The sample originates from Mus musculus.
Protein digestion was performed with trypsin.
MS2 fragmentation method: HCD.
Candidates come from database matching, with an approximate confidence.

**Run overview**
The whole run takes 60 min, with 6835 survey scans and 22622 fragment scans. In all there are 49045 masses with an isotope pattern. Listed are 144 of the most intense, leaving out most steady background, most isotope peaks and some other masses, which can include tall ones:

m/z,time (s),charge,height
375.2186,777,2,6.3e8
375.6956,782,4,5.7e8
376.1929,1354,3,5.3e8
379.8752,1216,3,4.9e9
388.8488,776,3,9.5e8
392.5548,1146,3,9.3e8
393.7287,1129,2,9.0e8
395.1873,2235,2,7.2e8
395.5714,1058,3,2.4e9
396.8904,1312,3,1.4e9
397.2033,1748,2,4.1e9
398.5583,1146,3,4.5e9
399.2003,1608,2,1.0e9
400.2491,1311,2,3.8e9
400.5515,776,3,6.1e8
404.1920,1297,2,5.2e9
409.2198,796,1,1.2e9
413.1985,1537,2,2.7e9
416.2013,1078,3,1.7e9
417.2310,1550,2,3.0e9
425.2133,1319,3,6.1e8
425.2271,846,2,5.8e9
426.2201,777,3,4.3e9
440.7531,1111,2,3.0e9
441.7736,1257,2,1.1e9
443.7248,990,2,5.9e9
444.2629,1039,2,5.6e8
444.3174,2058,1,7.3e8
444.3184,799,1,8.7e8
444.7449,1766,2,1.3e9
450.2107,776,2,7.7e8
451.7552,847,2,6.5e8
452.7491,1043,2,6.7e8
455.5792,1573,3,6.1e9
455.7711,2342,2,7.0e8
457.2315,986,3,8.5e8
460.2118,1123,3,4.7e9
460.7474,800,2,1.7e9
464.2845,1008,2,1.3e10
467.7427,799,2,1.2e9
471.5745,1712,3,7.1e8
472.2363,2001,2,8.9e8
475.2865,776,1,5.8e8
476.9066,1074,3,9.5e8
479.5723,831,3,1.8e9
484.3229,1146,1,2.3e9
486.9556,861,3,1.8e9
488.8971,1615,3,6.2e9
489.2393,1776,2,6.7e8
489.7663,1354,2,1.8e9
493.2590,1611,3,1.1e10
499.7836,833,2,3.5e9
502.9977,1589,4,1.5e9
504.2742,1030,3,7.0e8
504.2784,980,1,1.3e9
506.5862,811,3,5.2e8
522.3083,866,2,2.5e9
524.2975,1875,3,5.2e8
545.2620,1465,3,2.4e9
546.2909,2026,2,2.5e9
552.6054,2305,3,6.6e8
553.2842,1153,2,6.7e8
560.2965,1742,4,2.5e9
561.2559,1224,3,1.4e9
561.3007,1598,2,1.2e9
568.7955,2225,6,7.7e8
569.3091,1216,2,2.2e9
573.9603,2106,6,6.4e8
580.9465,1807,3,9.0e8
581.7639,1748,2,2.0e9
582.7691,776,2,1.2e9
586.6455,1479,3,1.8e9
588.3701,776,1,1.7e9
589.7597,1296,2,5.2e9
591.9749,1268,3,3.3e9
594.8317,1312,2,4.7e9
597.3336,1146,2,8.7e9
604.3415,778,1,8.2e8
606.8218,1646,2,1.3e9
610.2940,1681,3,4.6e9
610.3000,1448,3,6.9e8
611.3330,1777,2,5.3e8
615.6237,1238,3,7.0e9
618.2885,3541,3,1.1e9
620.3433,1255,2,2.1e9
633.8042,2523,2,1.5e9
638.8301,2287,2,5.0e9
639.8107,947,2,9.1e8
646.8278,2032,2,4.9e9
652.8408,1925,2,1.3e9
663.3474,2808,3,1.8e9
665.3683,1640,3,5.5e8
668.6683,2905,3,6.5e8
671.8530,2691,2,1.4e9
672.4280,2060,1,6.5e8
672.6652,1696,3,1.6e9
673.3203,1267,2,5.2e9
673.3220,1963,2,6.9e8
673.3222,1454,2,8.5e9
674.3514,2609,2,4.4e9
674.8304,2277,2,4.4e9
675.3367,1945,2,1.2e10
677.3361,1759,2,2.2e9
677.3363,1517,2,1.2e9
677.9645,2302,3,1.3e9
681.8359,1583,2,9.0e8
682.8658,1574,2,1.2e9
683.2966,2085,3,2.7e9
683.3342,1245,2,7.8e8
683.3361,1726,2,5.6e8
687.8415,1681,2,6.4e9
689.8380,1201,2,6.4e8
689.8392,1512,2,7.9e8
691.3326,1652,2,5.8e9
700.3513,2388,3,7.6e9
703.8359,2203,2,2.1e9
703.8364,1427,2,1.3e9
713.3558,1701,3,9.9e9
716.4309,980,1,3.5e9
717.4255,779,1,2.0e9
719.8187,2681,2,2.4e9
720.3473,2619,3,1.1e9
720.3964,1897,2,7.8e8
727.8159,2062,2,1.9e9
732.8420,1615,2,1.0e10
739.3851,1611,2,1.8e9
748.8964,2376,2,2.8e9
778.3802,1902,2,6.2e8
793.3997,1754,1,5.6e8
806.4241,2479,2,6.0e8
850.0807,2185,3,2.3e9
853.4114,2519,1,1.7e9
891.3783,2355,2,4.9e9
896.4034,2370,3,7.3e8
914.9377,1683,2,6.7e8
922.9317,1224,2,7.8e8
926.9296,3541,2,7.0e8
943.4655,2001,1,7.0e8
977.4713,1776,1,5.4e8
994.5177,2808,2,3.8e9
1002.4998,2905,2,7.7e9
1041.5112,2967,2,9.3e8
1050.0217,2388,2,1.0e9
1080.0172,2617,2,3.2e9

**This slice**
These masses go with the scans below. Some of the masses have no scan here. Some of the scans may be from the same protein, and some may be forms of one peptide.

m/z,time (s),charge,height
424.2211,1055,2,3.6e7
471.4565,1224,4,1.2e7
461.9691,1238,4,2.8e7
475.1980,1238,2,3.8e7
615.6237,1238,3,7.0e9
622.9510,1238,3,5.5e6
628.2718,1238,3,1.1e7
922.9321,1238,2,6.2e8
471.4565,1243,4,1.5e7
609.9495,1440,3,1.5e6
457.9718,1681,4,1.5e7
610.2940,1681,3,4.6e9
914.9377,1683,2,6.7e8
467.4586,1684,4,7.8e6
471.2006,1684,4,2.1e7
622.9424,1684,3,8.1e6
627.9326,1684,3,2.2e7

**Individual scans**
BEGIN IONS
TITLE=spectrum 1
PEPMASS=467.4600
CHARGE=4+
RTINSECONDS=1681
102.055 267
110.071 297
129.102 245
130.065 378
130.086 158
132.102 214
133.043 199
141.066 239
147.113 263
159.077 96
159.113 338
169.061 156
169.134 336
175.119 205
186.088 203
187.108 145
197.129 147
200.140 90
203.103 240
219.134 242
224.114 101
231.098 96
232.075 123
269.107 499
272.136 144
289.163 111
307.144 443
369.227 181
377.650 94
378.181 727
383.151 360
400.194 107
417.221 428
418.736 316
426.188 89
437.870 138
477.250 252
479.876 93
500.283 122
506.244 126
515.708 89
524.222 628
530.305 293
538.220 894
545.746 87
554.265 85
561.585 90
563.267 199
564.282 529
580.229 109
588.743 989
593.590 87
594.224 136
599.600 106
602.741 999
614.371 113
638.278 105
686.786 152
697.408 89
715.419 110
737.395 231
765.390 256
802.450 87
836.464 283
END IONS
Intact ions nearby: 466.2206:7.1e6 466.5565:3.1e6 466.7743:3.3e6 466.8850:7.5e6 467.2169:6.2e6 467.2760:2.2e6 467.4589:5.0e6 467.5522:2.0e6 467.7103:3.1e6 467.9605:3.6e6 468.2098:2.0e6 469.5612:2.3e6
Fragment assignments:
| m/z | ion |
|---|---|
| 147.113 | y1 +K |
| 307.144 | y2 +C[+57.0215] |
| 378.181 | y3 +A |
| 477.250 | y4 +V |
| 564.282 | y5 +S |
| 479.876 | y13 3+ |
| 186.088 | b2 +AN |
| 538.220 | b10 2+ |
| 602.741 | b11 2+ +E |
| 129.102 | y1-H2O |
| 130.086 | y1-NH3 |
| 169.061 | b2-NH3 |
| 594.224 | b11-NH3 2+ |
| 686.786 | b13-H2O 2+ |
| 383.151 | MHN internal |
| 102.055 | Imm-E |
| 110.071 | Imm-H |
| 133.043 | Imm-C(cam) |
Suggested sequence: ANLMHNLGGEEVSVAC[+57.0215]K plus a calcium ion in place of two protons (+37.947 Da), site not determined
Reliability: 90%
Also possible: -

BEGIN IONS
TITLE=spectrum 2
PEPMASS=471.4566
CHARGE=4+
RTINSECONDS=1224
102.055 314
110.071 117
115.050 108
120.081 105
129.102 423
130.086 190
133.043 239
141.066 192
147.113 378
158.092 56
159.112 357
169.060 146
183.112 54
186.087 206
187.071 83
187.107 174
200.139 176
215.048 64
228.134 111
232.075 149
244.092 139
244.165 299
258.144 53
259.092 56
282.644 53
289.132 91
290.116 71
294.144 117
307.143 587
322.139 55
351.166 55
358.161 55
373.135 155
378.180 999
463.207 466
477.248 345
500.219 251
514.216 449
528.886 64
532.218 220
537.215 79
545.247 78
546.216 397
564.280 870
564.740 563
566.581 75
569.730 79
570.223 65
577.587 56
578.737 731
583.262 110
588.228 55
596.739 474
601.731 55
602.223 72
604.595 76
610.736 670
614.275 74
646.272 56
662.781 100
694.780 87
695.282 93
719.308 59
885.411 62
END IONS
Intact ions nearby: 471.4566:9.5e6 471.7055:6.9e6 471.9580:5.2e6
Relative to scan 1, this peptide measures about 15.99 Da heavier. Shared peaks include that scan's b2, y1, y2, y3, y4 and y5. Shifted by that mass, divided by the ion's charge: that scan's b10 2+ to 546.216, b11 2+ to 610.736.
Fragment assignments:
| m/z | ion |
|---|---|
| 147.113 | y1 +K |
| 307.143 | y2 +C[+57.0215] |
| 378.180 | y3 +A |
| 477.248 | y4 +V |
| 564.280 | y5 +S |
| 282.644 | y5 2+ |
| 537.215 | y10 2+ |
| 719.308 | y13 2+ +HNL |
| 528.886 | y14 3+ +M[+15.9949] |
| 566.581 | y15 3+ +L |
| 604.595 | y16 3+ +N |
| 186.087 | b2 +AN |
| 583.262 | b5 +LM[+15.9949]H |
| 546.216 | b10 2+ |
| 610.736 | b11 2+ +E |
| 129.102 | y1-H2O |
| 130.086 | y1-NH3 |
| 289.132 | y2-H2O |
| 290.116 | y2-NH3 |
| 169.060 | b2-NH3 |
| 601.731 | b11-H2O 2+ |
| 602.223 | b11-NH3 2+ |
| 694.780 | b13-H2O 2+ |
| 158.092 | a2 |
| 115.050 | GG internal |
| 159.112 | VS-CO internal |
| 187.107 | VS internal |
| 200.139 | NL-CO internal |
| 228.134 | NL internal |
| 232.075 | AC[+57.0215] internal |
| 258.144 | SVA internal |
| 102.055 | Imm-E |
| 110.071 | Imm-H |
| 133.043 | Imm-C(cam) |
| 695.282 | b13-H2O 2+ isotope |
Suggested sequence: ANLM[+15.9949]HNLGGEEVSVAC[+57.0215]K with a calcium ion in place of two protons (+37.947 Da) (unlocalised)
Reliability: 85%
Also possible: -

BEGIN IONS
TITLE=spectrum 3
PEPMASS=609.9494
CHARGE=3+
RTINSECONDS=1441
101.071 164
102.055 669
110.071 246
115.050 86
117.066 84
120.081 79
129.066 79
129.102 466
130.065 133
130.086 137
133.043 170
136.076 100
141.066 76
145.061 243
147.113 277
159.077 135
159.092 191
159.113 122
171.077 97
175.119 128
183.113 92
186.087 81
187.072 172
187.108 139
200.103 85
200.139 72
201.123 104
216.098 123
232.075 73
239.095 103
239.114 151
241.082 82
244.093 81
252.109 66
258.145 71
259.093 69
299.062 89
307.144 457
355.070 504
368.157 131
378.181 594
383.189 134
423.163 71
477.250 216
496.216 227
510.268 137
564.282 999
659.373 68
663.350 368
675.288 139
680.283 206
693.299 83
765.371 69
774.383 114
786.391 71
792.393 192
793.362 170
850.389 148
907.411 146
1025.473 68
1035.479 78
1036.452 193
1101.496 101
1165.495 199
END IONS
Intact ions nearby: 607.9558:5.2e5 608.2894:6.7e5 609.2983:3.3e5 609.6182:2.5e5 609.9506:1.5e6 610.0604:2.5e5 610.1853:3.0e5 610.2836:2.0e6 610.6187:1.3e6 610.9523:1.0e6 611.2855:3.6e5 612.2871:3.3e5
Against scan 2, the neutral mass is about 54.97 Da lighter. Recurring here: that scan's b2, y1, y2, y3, y4 and y5.
Fragment assignments:
| m/z | ion |
|---|---|
| 147.113 | y1 +K |
| 307.144 | y2 +C[+57.0215] |
| 378.181 | y3 +A |
| 477.250 | y4 +V |
| 564.282 | y5 +S |
| 663.350 | y6 +V |
| 792.393 | y7 +E |
| 1035.479 | y10 +GGE |
| 186.087 | b2 +AN |
| 680.283 | b6 |
| 793.362 | b7 +L |
| 850.389 | b8 +G |
| 907.411 | b9 +G |
| 1036.452 | b10 +E |
| 1165.495 | b11 +E |
| 129.102 | y1-H2O |
| 130.086 | y1-NH3 |
| 774.383 | y7-H2O |
| 786.391 | b8-CH4SO |
| 1101.496 | b11-CH4SO |
| 765.371 | a7 |
| 115.050 | GG internal |
| 159.077 | GE-CO internal |
| 159.113 | VS-CO internal |
| 187.072 | GE internal |
| 187.108 | VS internal |
| 232.075 | AC[+57.0215] internal |
| 241.082 | EE-H2O internal |
| 244.093 | GGE internal |
| 258.145 | SVA internal |
| 259.093 | EE internal |
| 102.055 | Imm-E |
| 110.071 | Imm-H |
| 133.043 | Imm-C(cam) |
Suggested sequence: ANLM[+15.9949]HN[-17.0265]LGGEEVSVAC[+57.0215]K
Reliability: 70%
Also possible: -

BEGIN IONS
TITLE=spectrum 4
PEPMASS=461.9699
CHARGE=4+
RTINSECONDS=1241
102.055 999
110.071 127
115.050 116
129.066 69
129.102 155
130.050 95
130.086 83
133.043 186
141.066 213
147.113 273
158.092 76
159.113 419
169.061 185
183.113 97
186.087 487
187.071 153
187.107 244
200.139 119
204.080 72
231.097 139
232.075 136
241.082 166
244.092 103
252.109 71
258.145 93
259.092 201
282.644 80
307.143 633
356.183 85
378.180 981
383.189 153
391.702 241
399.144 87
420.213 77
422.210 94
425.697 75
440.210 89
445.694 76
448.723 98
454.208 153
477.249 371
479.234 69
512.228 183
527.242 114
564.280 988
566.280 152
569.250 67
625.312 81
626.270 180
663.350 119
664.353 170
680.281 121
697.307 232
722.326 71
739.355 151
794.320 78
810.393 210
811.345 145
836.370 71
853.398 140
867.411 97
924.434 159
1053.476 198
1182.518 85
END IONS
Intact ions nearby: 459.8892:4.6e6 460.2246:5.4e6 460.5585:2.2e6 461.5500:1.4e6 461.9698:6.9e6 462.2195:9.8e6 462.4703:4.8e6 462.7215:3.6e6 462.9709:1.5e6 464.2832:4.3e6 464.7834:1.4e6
Relative to scan 2, this peptide measures about 37.95 Da lighter. Recurring here: scan 2's b2, y1, y2, y3, y4, y5 and y5 2+. Moved by the same mass, divided by the ion's charge: that scan's b10 2+ to 527.242.
Fragment assignments:
| m/z | ion |
|---|---|
| 147.113 | y1 +K |
| 307.143 | y2 +C[+57.0215] |
| 378.180 | y3 +A |
| 477.249 | y4 +V |
| 564.280 | y5 +S |
| 282.644 | y5 2+ |
| 663.350 | y6 +V |
| 186.087 | b2 +AN |
| 697.307 | b6 |
| 810.393 | b7 +L |
| 867.411 | b8 +G |
| 924.434 | b9 +G |
| 1053.476 | b10 +E |
| 527.242 | b10 2+ |
| 1182.518 | b11 +E |
| 129.102 | y1-H2O |
| 130.086 | y1-NH3 |
| 169.061 | b2-NH3 |
| 680.281 | b6-NH3 |
| 425.697 | b8-NH3 2+ |
| 454.208 | b9-NH3 2+ |
| 158.092 | a2 |
| 115.050 | GG internal |
| 159.113 | VS-CO internal |
| 187.071 | GE internal |
| 187.107 | VS internal |
| 204.080 | AC[+57.0215]-CO internal |
| 231.097 | EE-CO internal |
| 232.075 | AC[+57.0215] internal |
| 241.082 | EE-H2O internal |
| 244.092 | GGE internal |
| 252.109 | HN internal |
| 258.145 | SVA internal |
| 259.092 | EE internal |
| 399.144 | M[+15.9949]HN internal |
| 512.228 | NLM[+15.9949]H internal |
| 102.055 | Imm-E |
| 110.071 | Imm-H |
| 133.043 | Imm-C(cam) |
Suggested sequence: ANLM[+15.9949]HNLGGEEVSVAC[+57.0215]K
Reliability: 99%
Also possible: -

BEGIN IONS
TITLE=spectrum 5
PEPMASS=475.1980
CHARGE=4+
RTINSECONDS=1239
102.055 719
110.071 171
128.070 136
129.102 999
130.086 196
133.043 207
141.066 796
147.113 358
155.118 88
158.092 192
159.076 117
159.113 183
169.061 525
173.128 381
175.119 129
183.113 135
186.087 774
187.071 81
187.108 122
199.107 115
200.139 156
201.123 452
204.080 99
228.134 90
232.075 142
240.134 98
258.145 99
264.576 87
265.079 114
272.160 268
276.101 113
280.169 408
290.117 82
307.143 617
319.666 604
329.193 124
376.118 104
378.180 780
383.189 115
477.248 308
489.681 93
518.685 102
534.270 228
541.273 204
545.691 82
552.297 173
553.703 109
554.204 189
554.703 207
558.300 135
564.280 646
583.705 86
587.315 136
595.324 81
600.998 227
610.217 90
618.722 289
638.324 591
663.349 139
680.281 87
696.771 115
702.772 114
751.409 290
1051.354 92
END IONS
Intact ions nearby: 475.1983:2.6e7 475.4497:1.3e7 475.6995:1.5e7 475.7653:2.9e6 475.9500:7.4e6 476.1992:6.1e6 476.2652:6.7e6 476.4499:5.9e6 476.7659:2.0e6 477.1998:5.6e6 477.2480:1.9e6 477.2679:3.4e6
Against scan 4, this peptide measures about 52.91 Da heavier. Recurring here: that scan's b2, y1, y2, y3, y4, y5 and y6. Moved by the same mass, divided by the ion's charge: that scan's b10 2+ to 553.703.
Fragment assignments:
| m/z | ion |
|---|---|
| 147.113 | y1 +K |
| 307.143 | y2 +C[+57.0215] |
| 378.180 | y3 +A |
| 477.248 | y4 +V |
| 564.280 | y5 +S |
| 663.349 | y6 +V |
| 186.087 | b2 +AN |
| 553.703 | b10 2+ |
| 129.102 | y1-H2O |
| 130.086 | y1-NH3 |
| 290.117 | y2-NH3 |
| 169.061 | b2-NH3 |
| 680.281 | b6-NH3 |
| 158.092 | a2 |
| 228.134 | LGG internal |
| 240.134 | SVA-H2O internal |
| 258.145 | SVA internal |
| 102.055 | Imm-E |
| 110.071 | Imm-H |
| 133.043 | Imm-C(cam) |
Suggested sequence: ANLM[+15.9949]HNLGGEEVSVAC[+57.0215]K with an iron(III) ion in place of three protons (+52.911 Da) (unlocalised)
Reliability: 80%
Also possible: ANLMH[+15.9949]NLGGEEVSVAC[+57.0215]K with an iron(III) ion in place of three protons (+52.911 Da); the site is not settled, probability 10%
Same sequence; the site is what is uncertain.

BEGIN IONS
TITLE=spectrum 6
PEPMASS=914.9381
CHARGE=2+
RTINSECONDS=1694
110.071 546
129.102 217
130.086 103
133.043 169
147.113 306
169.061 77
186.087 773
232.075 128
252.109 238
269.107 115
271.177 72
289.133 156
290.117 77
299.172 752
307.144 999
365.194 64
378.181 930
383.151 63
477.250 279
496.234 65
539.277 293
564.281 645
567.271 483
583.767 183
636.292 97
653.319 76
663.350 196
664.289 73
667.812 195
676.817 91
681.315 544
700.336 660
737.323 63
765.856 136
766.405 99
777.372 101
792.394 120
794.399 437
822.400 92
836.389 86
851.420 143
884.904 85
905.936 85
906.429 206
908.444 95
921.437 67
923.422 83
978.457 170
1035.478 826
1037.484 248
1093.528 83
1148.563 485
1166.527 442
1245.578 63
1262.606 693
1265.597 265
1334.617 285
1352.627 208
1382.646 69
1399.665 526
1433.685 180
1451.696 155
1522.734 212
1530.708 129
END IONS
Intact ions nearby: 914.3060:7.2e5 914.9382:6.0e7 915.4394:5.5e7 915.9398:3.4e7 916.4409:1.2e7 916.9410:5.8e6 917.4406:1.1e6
Relative to scan 4, the neutral mass is about 15.99 Da lighter. The peaks in common include scan 4's b2, y1, y2, y3, y4, y5 and y6. Moved by the same mass: scan 4's b6 to 681.315, b7 to 794.399, b8 to 851.420, b9 to 908.444, b10 to 1037.484.
Fragment assignments:
| m/z | ion |
|---|---|
| 147.113 | y1 +K |
| 307.144 | y2 +C[+57.0215] |
| 378.181 | y3 +A |
| 477.250 | y4 +V |
| 564.281 | y5 +S |
| 663.350 | y6 +V |
| 792.394 | y7 +E |
| 921.437 | y8 +E |
| 978.457 | y9 +G |
| 1035.478 | y10 +G |
| 1148.563 | y11 +L |
| 1262.606 | y12 +N |
| 1399.665 | y13 +H |
| 700.336 | y13 2+ |
| 1530.708 | y14 +M |
| 765.856 | y14 2+ |
| 822.400 | y15 2+ +L |
| 186.087 | b2 +AN |
| 299.172 | b3 +L |
| 567.271 | b5 +MH |
| 681.315 | b6 +N |
| 794.399 | b7 +L |
| 851.420 | b8 +G |
| 908.444 | b9 +G |
| 1037.484 | b10 +E |
| 1166.527 | b11 +E |
| 583.767 | b11 2+ |
| 1265.597 | b12 +V |
| 1352.627 | b13 +S |
| 676.817 | b13 2+ |
| 1451.696 | b14 +V |
| 1522.734 | b15 +A |
| 129.102 | y1-H2O |
| 130.086 | y1-NH3 |
| 289.133 | y2-H2O |
| 290.117 | y2-NH3 |
| 1245.578 | y12-NH3 |
| 1382.646 | y13-NH3 |
| 169.061 | b2-NH3 |
| 664.289 | b6-NH3 |
| 777.372 | b7-NH3 |
| 1334.617 | b13-H2O |
| 667.812 | b13-H2O 2+ |
| 1433.685 | b14-H2O |
| 271.177 | a3 |
| 539.277 | a5 |
| 653.319 | a6 |
| 766.405 | a7 |
| 905.936 | p-H2O 2+ |
| 906.429 | p-NH3 2+ |
| 232.075 | AC[+57.0215] internal |
| 252.109 | HN internal |
| 269.107 | MH internal |
| 365.194 | HNL internal |
| 383.151 | MHN internal |
| 496.234 | NLMH internal |
| 110.071 | Imm-H |
| 133.043 | Imm-C(cam) |
Suggested sequence: ANLMHNLGGEEVSVAC[+57.0215]K
Reliability: 99%
Also possible: -

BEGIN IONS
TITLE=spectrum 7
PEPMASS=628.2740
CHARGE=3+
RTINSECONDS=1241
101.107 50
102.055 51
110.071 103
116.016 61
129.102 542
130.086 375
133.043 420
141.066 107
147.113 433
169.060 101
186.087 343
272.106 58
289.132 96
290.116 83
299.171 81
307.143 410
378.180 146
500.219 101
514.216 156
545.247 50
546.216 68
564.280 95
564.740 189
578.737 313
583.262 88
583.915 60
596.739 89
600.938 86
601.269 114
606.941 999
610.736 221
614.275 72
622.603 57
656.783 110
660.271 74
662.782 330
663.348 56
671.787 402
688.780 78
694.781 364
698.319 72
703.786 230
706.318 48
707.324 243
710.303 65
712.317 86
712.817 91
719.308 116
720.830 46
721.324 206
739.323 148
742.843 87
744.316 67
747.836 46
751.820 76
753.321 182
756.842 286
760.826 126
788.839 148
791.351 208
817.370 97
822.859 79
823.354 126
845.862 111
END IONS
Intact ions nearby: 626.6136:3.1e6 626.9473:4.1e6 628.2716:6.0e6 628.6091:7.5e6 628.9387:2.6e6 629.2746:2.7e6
Same neutral mass as scan 2, at another charge and at about the same time. The peaks in common include that scan's b5, b10 2+, b11 2+, y1, y2, y3, y5 and y13 2+.
Fragment assignments:
| m/z | ion |
|---|---|
| 147.113 | y1 +K |
| 307.143 | y2 +C[+57.0215] |
| 378.180 | y3 +A |
| 564.280 | y5 +SV |
| 663.348 | y6 +V |
| 719.308 | y13 2+ |
| 186.087 | b2 +AN |
| 299.171 | b3 +L |
| 583.262 | b5 +M[+15.9949]H |
| 546.216 | b10 2+ |
| 610.736 | b11 2+ +E |
| 660.271 | b12 2+ +V |
| 703.786 | b13 2+ +S |
| 753.321 | b14 2+ +V |
| 788.839 | b15 2+ +A |
| 129.102 | y1-H2O |
| 130.086 | y1-NH3 |
| 289.132 | y2-H2O |
| 290.116 | y2-NH3 |
| 710.303 | y13-H2O 2+ |
| 169.060 | b2-NH3 |
| 694.781 | b13-H2O 2+ |
| 744.316 | b14-H2O 2+ |
| 606.941 | p-CH4SO 3+ |
| 622.603 | p-NH3 3+ |
| 101.107 | Imm-K |
| 102.055 | Imm-E |
| 110.071 | Imm-H |
| 133.043 | Imm-C(cam) |
Suggested sequence: ANLM[+15.9949]HNLGGEEVSVAC[+57.0215]K and a calcium ion in place of two protons (+37.947 Da), position not fixed by the fragments
Reliability: 90%
Also possible: -

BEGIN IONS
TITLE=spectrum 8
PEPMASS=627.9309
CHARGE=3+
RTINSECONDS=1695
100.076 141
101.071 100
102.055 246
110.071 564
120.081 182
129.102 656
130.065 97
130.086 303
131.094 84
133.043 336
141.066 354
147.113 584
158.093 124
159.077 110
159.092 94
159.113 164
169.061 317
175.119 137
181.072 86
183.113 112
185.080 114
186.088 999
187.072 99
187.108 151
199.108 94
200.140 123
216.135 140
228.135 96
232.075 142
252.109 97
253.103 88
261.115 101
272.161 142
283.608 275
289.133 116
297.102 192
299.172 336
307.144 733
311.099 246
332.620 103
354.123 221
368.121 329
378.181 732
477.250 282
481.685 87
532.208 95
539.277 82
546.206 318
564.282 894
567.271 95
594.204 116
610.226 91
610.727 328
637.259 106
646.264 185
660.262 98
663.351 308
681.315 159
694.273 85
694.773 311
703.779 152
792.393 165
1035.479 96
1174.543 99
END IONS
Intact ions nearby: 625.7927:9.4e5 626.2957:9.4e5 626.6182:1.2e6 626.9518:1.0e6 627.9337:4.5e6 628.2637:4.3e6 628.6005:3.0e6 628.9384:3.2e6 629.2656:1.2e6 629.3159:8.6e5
Relative to scan 6, this peptide measures about 52.91 Da heavier. Shared peaks include that scan's b6, y1, y2, y3, y4, y5, y6 and y7. Shifted by that mass, divided by the ion's charge: scan 6's b11 2+ to 610.226.
Fragment assignments:
| m/z | ion |
|---|---|
| 147.113 | y1 +K |
| 307.144 | y2 +C[+57.0215] |
| 378.181 | y3 +A |
| 477.250 | y4 +V |
| 564.282 | y5 +S |
| 663.351 | y6 +V |
| 792.393 | y7 +E |
| 186.088 | b2 +AN |
| 299.172 | b3 +L |
| 567.271 | b5 +MH |
| 681.315 | b6 +N |
| 610.226 | b11 2+ |
| 129.102 | y1-H2O |
| 130.086 | y1-NH3 |
| 289.133 | y2-H2O |
| 169.061 | b2-NH3 |
| 694.273 | b13-H2O 2+ |
| 158.093 | a2 |
| 539.277 | a5 |
| 159.113 | VS-CO internal |
| 187.108 | VS internal |
| 200.140 | NL-CO internal |
| 228.135 | NL internal |
| 232.075 | AC[+57.0215] internal |
| 252.109 | HN internal |
| 102.055 | Imm-E |
| 110.071 | Imm-H |
| 133.043 | Imm-C(cam) |
Suggested sequence: ANLMHNLGGEEVSVAC[+57.0215]K and an iron(III) ion in place of three protons (+52.911 Da), position not fixed by the fragments
Reliability: 90%
Also possible: -

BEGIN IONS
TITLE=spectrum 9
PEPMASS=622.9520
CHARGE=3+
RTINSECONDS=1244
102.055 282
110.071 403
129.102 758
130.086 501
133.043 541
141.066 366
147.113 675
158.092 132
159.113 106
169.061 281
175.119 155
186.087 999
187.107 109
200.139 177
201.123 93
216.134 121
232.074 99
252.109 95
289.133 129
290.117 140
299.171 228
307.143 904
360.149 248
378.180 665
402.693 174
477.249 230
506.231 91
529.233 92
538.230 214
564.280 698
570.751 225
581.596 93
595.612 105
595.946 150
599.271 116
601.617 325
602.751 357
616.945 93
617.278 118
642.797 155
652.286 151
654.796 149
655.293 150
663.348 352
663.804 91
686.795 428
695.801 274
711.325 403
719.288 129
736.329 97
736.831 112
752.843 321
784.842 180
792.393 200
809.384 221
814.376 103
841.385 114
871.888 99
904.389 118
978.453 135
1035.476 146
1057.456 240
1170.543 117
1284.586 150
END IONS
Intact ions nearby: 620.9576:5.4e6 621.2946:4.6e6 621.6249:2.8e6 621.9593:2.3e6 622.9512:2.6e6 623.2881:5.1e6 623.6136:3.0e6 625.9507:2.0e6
Fragment assignments: no ion series assigned
Suggested sequence: none found

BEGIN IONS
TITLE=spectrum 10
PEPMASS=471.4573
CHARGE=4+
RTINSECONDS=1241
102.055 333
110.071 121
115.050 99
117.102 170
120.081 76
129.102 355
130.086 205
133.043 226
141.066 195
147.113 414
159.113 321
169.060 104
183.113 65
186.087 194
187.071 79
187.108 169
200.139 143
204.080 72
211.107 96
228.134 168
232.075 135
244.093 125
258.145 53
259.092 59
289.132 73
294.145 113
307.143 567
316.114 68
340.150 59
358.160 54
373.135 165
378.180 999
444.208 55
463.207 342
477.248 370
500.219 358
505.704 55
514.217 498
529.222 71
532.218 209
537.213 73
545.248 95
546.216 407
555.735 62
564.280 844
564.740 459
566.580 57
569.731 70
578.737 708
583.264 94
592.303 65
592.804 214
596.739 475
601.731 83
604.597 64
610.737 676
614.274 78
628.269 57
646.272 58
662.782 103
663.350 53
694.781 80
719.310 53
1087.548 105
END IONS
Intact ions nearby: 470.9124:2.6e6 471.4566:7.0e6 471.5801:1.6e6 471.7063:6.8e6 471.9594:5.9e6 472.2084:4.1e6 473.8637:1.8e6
The same neutral mass as scan 7, at another charge and at about the same time. Recurring here: that scan's b10 2+, b11 2+, y1, y2, y3, y5, y6 and y13 2+.
Fragment assignments:
| m/z | ion |
|---|---|
| 147.113 | y1 +K |
| 307.143 | y2 +C[+57.0215] |
| 378.180 | y3 +A |
| 477.248 | y4 +V |
| 564.280 | y5 +S |
| 663.350 | y6 +V |
| 537.213 | y10 2+ |
| 719.310 | y13 2+ +HNL |
| 566.580 | y15 3+ +LM[+15.9949] |
| 604.597 | y16 3+ +N |
| 186.087 | b2 +AN |
| 583.264 | b5 +LM[+15.9949]H |
| 546.216 | b10 2+ |
| 610.737 | b11 2+ +E |
| 129.102 | y1-H2O |
| 130.086 | y1-NH3 |
| 289.132 | y2-H2O |
| 169.060 | b2-NH3 |
| 340.150 | b6-H2O 2+ |
| 601.731 | b11-H2O 2+ |
| 694.781 | b13-H2O 2+ |
| 628.269 | p 3+ |
| 115.050 | GG internal |
| 159.113 | VS-CO internal |
| 187.108 | VS internal |
| 200.139 | NL-CO internal |
| 204.080 | AC[+57.0215]-CO internal |
| 228.134 | NL internal |
| 232.075 | AC[+57.0215] internal |
| 258.145 | SVA internal |
| 102.055 | Imm-E |
| 110.071 | Imm-H |
| 133.043 | Imm-C(cam) |
Suggested sequence: ANLM[+15.9949]HNLGGEEVSVAC[+57.0215]K + a calcium ion in place of two protons (+37.947 Da) (site open)
Reliability: 85%
Also possible: -

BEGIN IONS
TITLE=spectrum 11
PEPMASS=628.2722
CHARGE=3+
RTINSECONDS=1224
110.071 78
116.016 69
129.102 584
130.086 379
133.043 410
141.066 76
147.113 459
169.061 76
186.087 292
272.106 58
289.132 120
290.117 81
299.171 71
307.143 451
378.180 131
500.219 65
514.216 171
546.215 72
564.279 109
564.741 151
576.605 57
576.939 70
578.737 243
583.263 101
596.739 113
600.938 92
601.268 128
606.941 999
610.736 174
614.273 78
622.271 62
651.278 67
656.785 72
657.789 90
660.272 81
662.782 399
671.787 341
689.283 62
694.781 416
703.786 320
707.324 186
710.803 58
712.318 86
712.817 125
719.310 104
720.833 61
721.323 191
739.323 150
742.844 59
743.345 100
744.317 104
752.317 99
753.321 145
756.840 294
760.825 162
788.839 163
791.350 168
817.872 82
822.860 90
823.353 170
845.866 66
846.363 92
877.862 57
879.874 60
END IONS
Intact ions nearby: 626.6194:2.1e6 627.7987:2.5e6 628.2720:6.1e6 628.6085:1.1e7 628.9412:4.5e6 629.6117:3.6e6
Same neutral mass as scan 2, in a different charge state and at about the same time. Shared peaks include scan 2's b5, b10 2+, b11 2+, y1, y2, y3, y5 and y13 2+.
Fragment assignments:
| m/z | ion |
|---|---|
| 147.113 | y1 +K |
| 307.143 | y2 +C[+57.0215] |
| 378.180 | y3 +A |
| 564.279 | y5 +SV |
| 719.310 | y13 2+ |
| 186.087 | b2 +AN |
| 299.171 | b3 +L |
| 583.263 | b5 +M[+15.9949]H |
| 546.215 | b10 2+ |
| 610.736 | b11 2+ +E |
| 660.272 | b12 2+ +V |
| 703.786 | b13 2+ +S |
| 753.321 | b14 2+ +V |
| 788.839 | b15 2+ +A |
| 129.102 | y1-H2O |
| 130.086 | y1-NH3 |
| 289.132 | y2-H2O |
| 290.117 | y2-NH3 |
| 169.061 | b2-NH3 |
| 694.781 | b13-H2O 2+ |
| 744.317 | b14-H2O 2+ |
| 606.941 | p-CH4SO 3+ |
| 622.271 | p-H2O 3+ |
| 110.071 | Imm-H |
| 133.043 | Imm-C(cam) |
Suggested sequence: ANLM[+15.9949]HNLGGEEVSVAC[+57.0215]K and a calcium ion in place of two protons (+37.947 Da), position not fixed by the fragments
Reliability: 90%
Also possible: -

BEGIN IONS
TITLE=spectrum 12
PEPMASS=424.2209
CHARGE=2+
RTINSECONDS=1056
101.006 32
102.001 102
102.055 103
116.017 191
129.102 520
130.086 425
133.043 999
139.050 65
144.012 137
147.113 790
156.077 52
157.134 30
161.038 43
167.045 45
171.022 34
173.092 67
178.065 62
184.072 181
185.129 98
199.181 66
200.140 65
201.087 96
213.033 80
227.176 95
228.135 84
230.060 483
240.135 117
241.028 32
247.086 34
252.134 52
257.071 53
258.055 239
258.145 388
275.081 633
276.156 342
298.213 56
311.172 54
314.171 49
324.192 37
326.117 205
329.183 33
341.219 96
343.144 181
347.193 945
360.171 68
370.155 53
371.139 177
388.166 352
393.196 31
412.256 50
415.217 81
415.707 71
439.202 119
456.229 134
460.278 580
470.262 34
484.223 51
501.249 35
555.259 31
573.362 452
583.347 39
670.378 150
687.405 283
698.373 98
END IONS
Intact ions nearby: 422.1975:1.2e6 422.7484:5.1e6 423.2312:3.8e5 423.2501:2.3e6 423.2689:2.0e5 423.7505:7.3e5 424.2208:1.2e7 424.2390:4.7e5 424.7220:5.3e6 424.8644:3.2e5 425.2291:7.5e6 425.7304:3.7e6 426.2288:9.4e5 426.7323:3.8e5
Fragment assignments:
| m/z | ion |
|---|---|
| 147.113 | y1 +K |
| 276.156 | y2 +E |
| 347.193 | y3 +A |
| 460.278 | y4 +L |
| 573.362 | y5 +L |
| 687.405 | y6 +N |
| 275.081 | b2 +C[+57.0215]N |
| 388.166 | b3 +L |
| 501.249 | b4 +L |
| 129.102 | y1-H2O |
| 130.086 | y1-NH3 |
| 258.145 | y2-H2O |
| 329.183 | y3-H2O |
| 670.378 | y6-NH3 |
| 257.071 | b2-H2O |
| 258.055 | b2-NH3 |
| 370.155 | b3-H2O |
| 371.139 | b3-NH3 |
| 484.223 | b4-NH3 |
| 555.259 | b5-NH3 |
| 133.043 | a1 |
| 247.086 | a2 |
| 360.171 | a3 |
| 415.217 | p-H2O 2+ |
| 415.707 | p-NH3 2+ |
| 157.134 | LA-CO internal |
| 173.092 | AE-CO internal |
| 185.129 | LA internal |
| 199.181 | LL-CO internal |
| 200.140 | NL-CO internal |
| 201.087 | AE internal |
| 227.176 | LL internal |
| 228.135 | NL internal |
| 298.213 | LLA internal |
| 314.171 | LAE internal |
| 341.219 | NLL internal |
| 412.256 | NLLA internal |
| 102.055 | Imm-E |
Suggested sequence: C[+57.0215]NLLAEK
Reliability: 99%
Also possible: -

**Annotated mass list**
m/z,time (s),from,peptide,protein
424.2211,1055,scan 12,C[+57.0215]NLLAEK,Ahsg
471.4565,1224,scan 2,"ANLM[+15.9949]HNLGGEEVSVAC[+57.0215]K plus a calcium ion in place of two protons (+37.947 Da), site not determined",Ahsg
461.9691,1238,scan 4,ANLM[+15.9949]HNLGGEEVSVAC[+57.0215]K,Ahsg
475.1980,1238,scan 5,"ANLM[+15.9949]HNLGGEEVSVAC[+57.0215]K, carrying an iron(III) ion in place of three protons (+52.911 Da) at an undetermined site (site uncertain)",Ahsg
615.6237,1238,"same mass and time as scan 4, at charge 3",ANLM[+15.9949]HNLGGEEVSVAC[+57.0215]K,Ahsg
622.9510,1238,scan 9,not assigned,-
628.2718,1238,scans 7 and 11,ANLM[+15.9949]HNLGGEEVSVAC[+57.0215]K with a calcium ion in place of two protons (+37.947 Da); the site is not settled,Ahsg
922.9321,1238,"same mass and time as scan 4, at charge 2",ANLM[+15.9949]HNLGGEEVSVAC[+57.0215]K,Ahsg
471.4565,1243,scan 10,ANLM[+15.9949]HNLGGEEVSVAC[+57.0215]K with a calcium ion in place of two protons (+37.947 Da); the site is not settled,Ahsg
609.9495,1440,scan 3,ANLM[+15.9949]HN[-17.0265]LGGEEVSVAC[+57.0215]K (uncertain),"Ahsg, if the peptide is right"
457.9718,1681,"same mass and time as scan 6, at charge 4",ANLMHNLGGEEVSVAC[+57.0215]K,Ahsg
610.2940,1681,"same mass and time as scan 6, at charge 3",ANLMHNLGGEEVSVAC[+57.0215]K,Ahsg
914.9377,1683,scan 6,ANLMHNLGGEEVSVAC[+57.0215]K,Ahsg
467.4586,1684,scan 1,ANLMHNLGGEEVSVAC[+57.0215]K with a calcium ion in place of two protons (+37.947 Da) (unlocalised),Ahsg
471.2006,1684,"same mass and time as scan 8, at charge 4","ANLMHNLGGEEVSVAC[+57.0215]K plus an iron(III) ion in place of three protons (+52.911 Da), site not determined",Ahsg
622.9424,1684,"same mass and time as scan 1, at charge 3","ANLMHNLGGEEVSVAC[+57.0215]K plus a calcium ion in place of two protons (+37.947 Da), site not determined",Ahsg
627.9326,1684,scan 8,ANLMHNLGGEEVSVAC[+57.0215]K + an iron(III) ion in place of three protons (+52.911 Da) (site open),Ahsg

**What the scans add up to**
- Scans 1, 2, 4, 5, 6, 7, 8, 10, 11 and 12: 2 peptides of Alpha-2-HS-glycoprotein (Ahsg, P29699). These scans cover residues 219-225 and 232-248 of its 345 residues. Scan 3 may belong here too.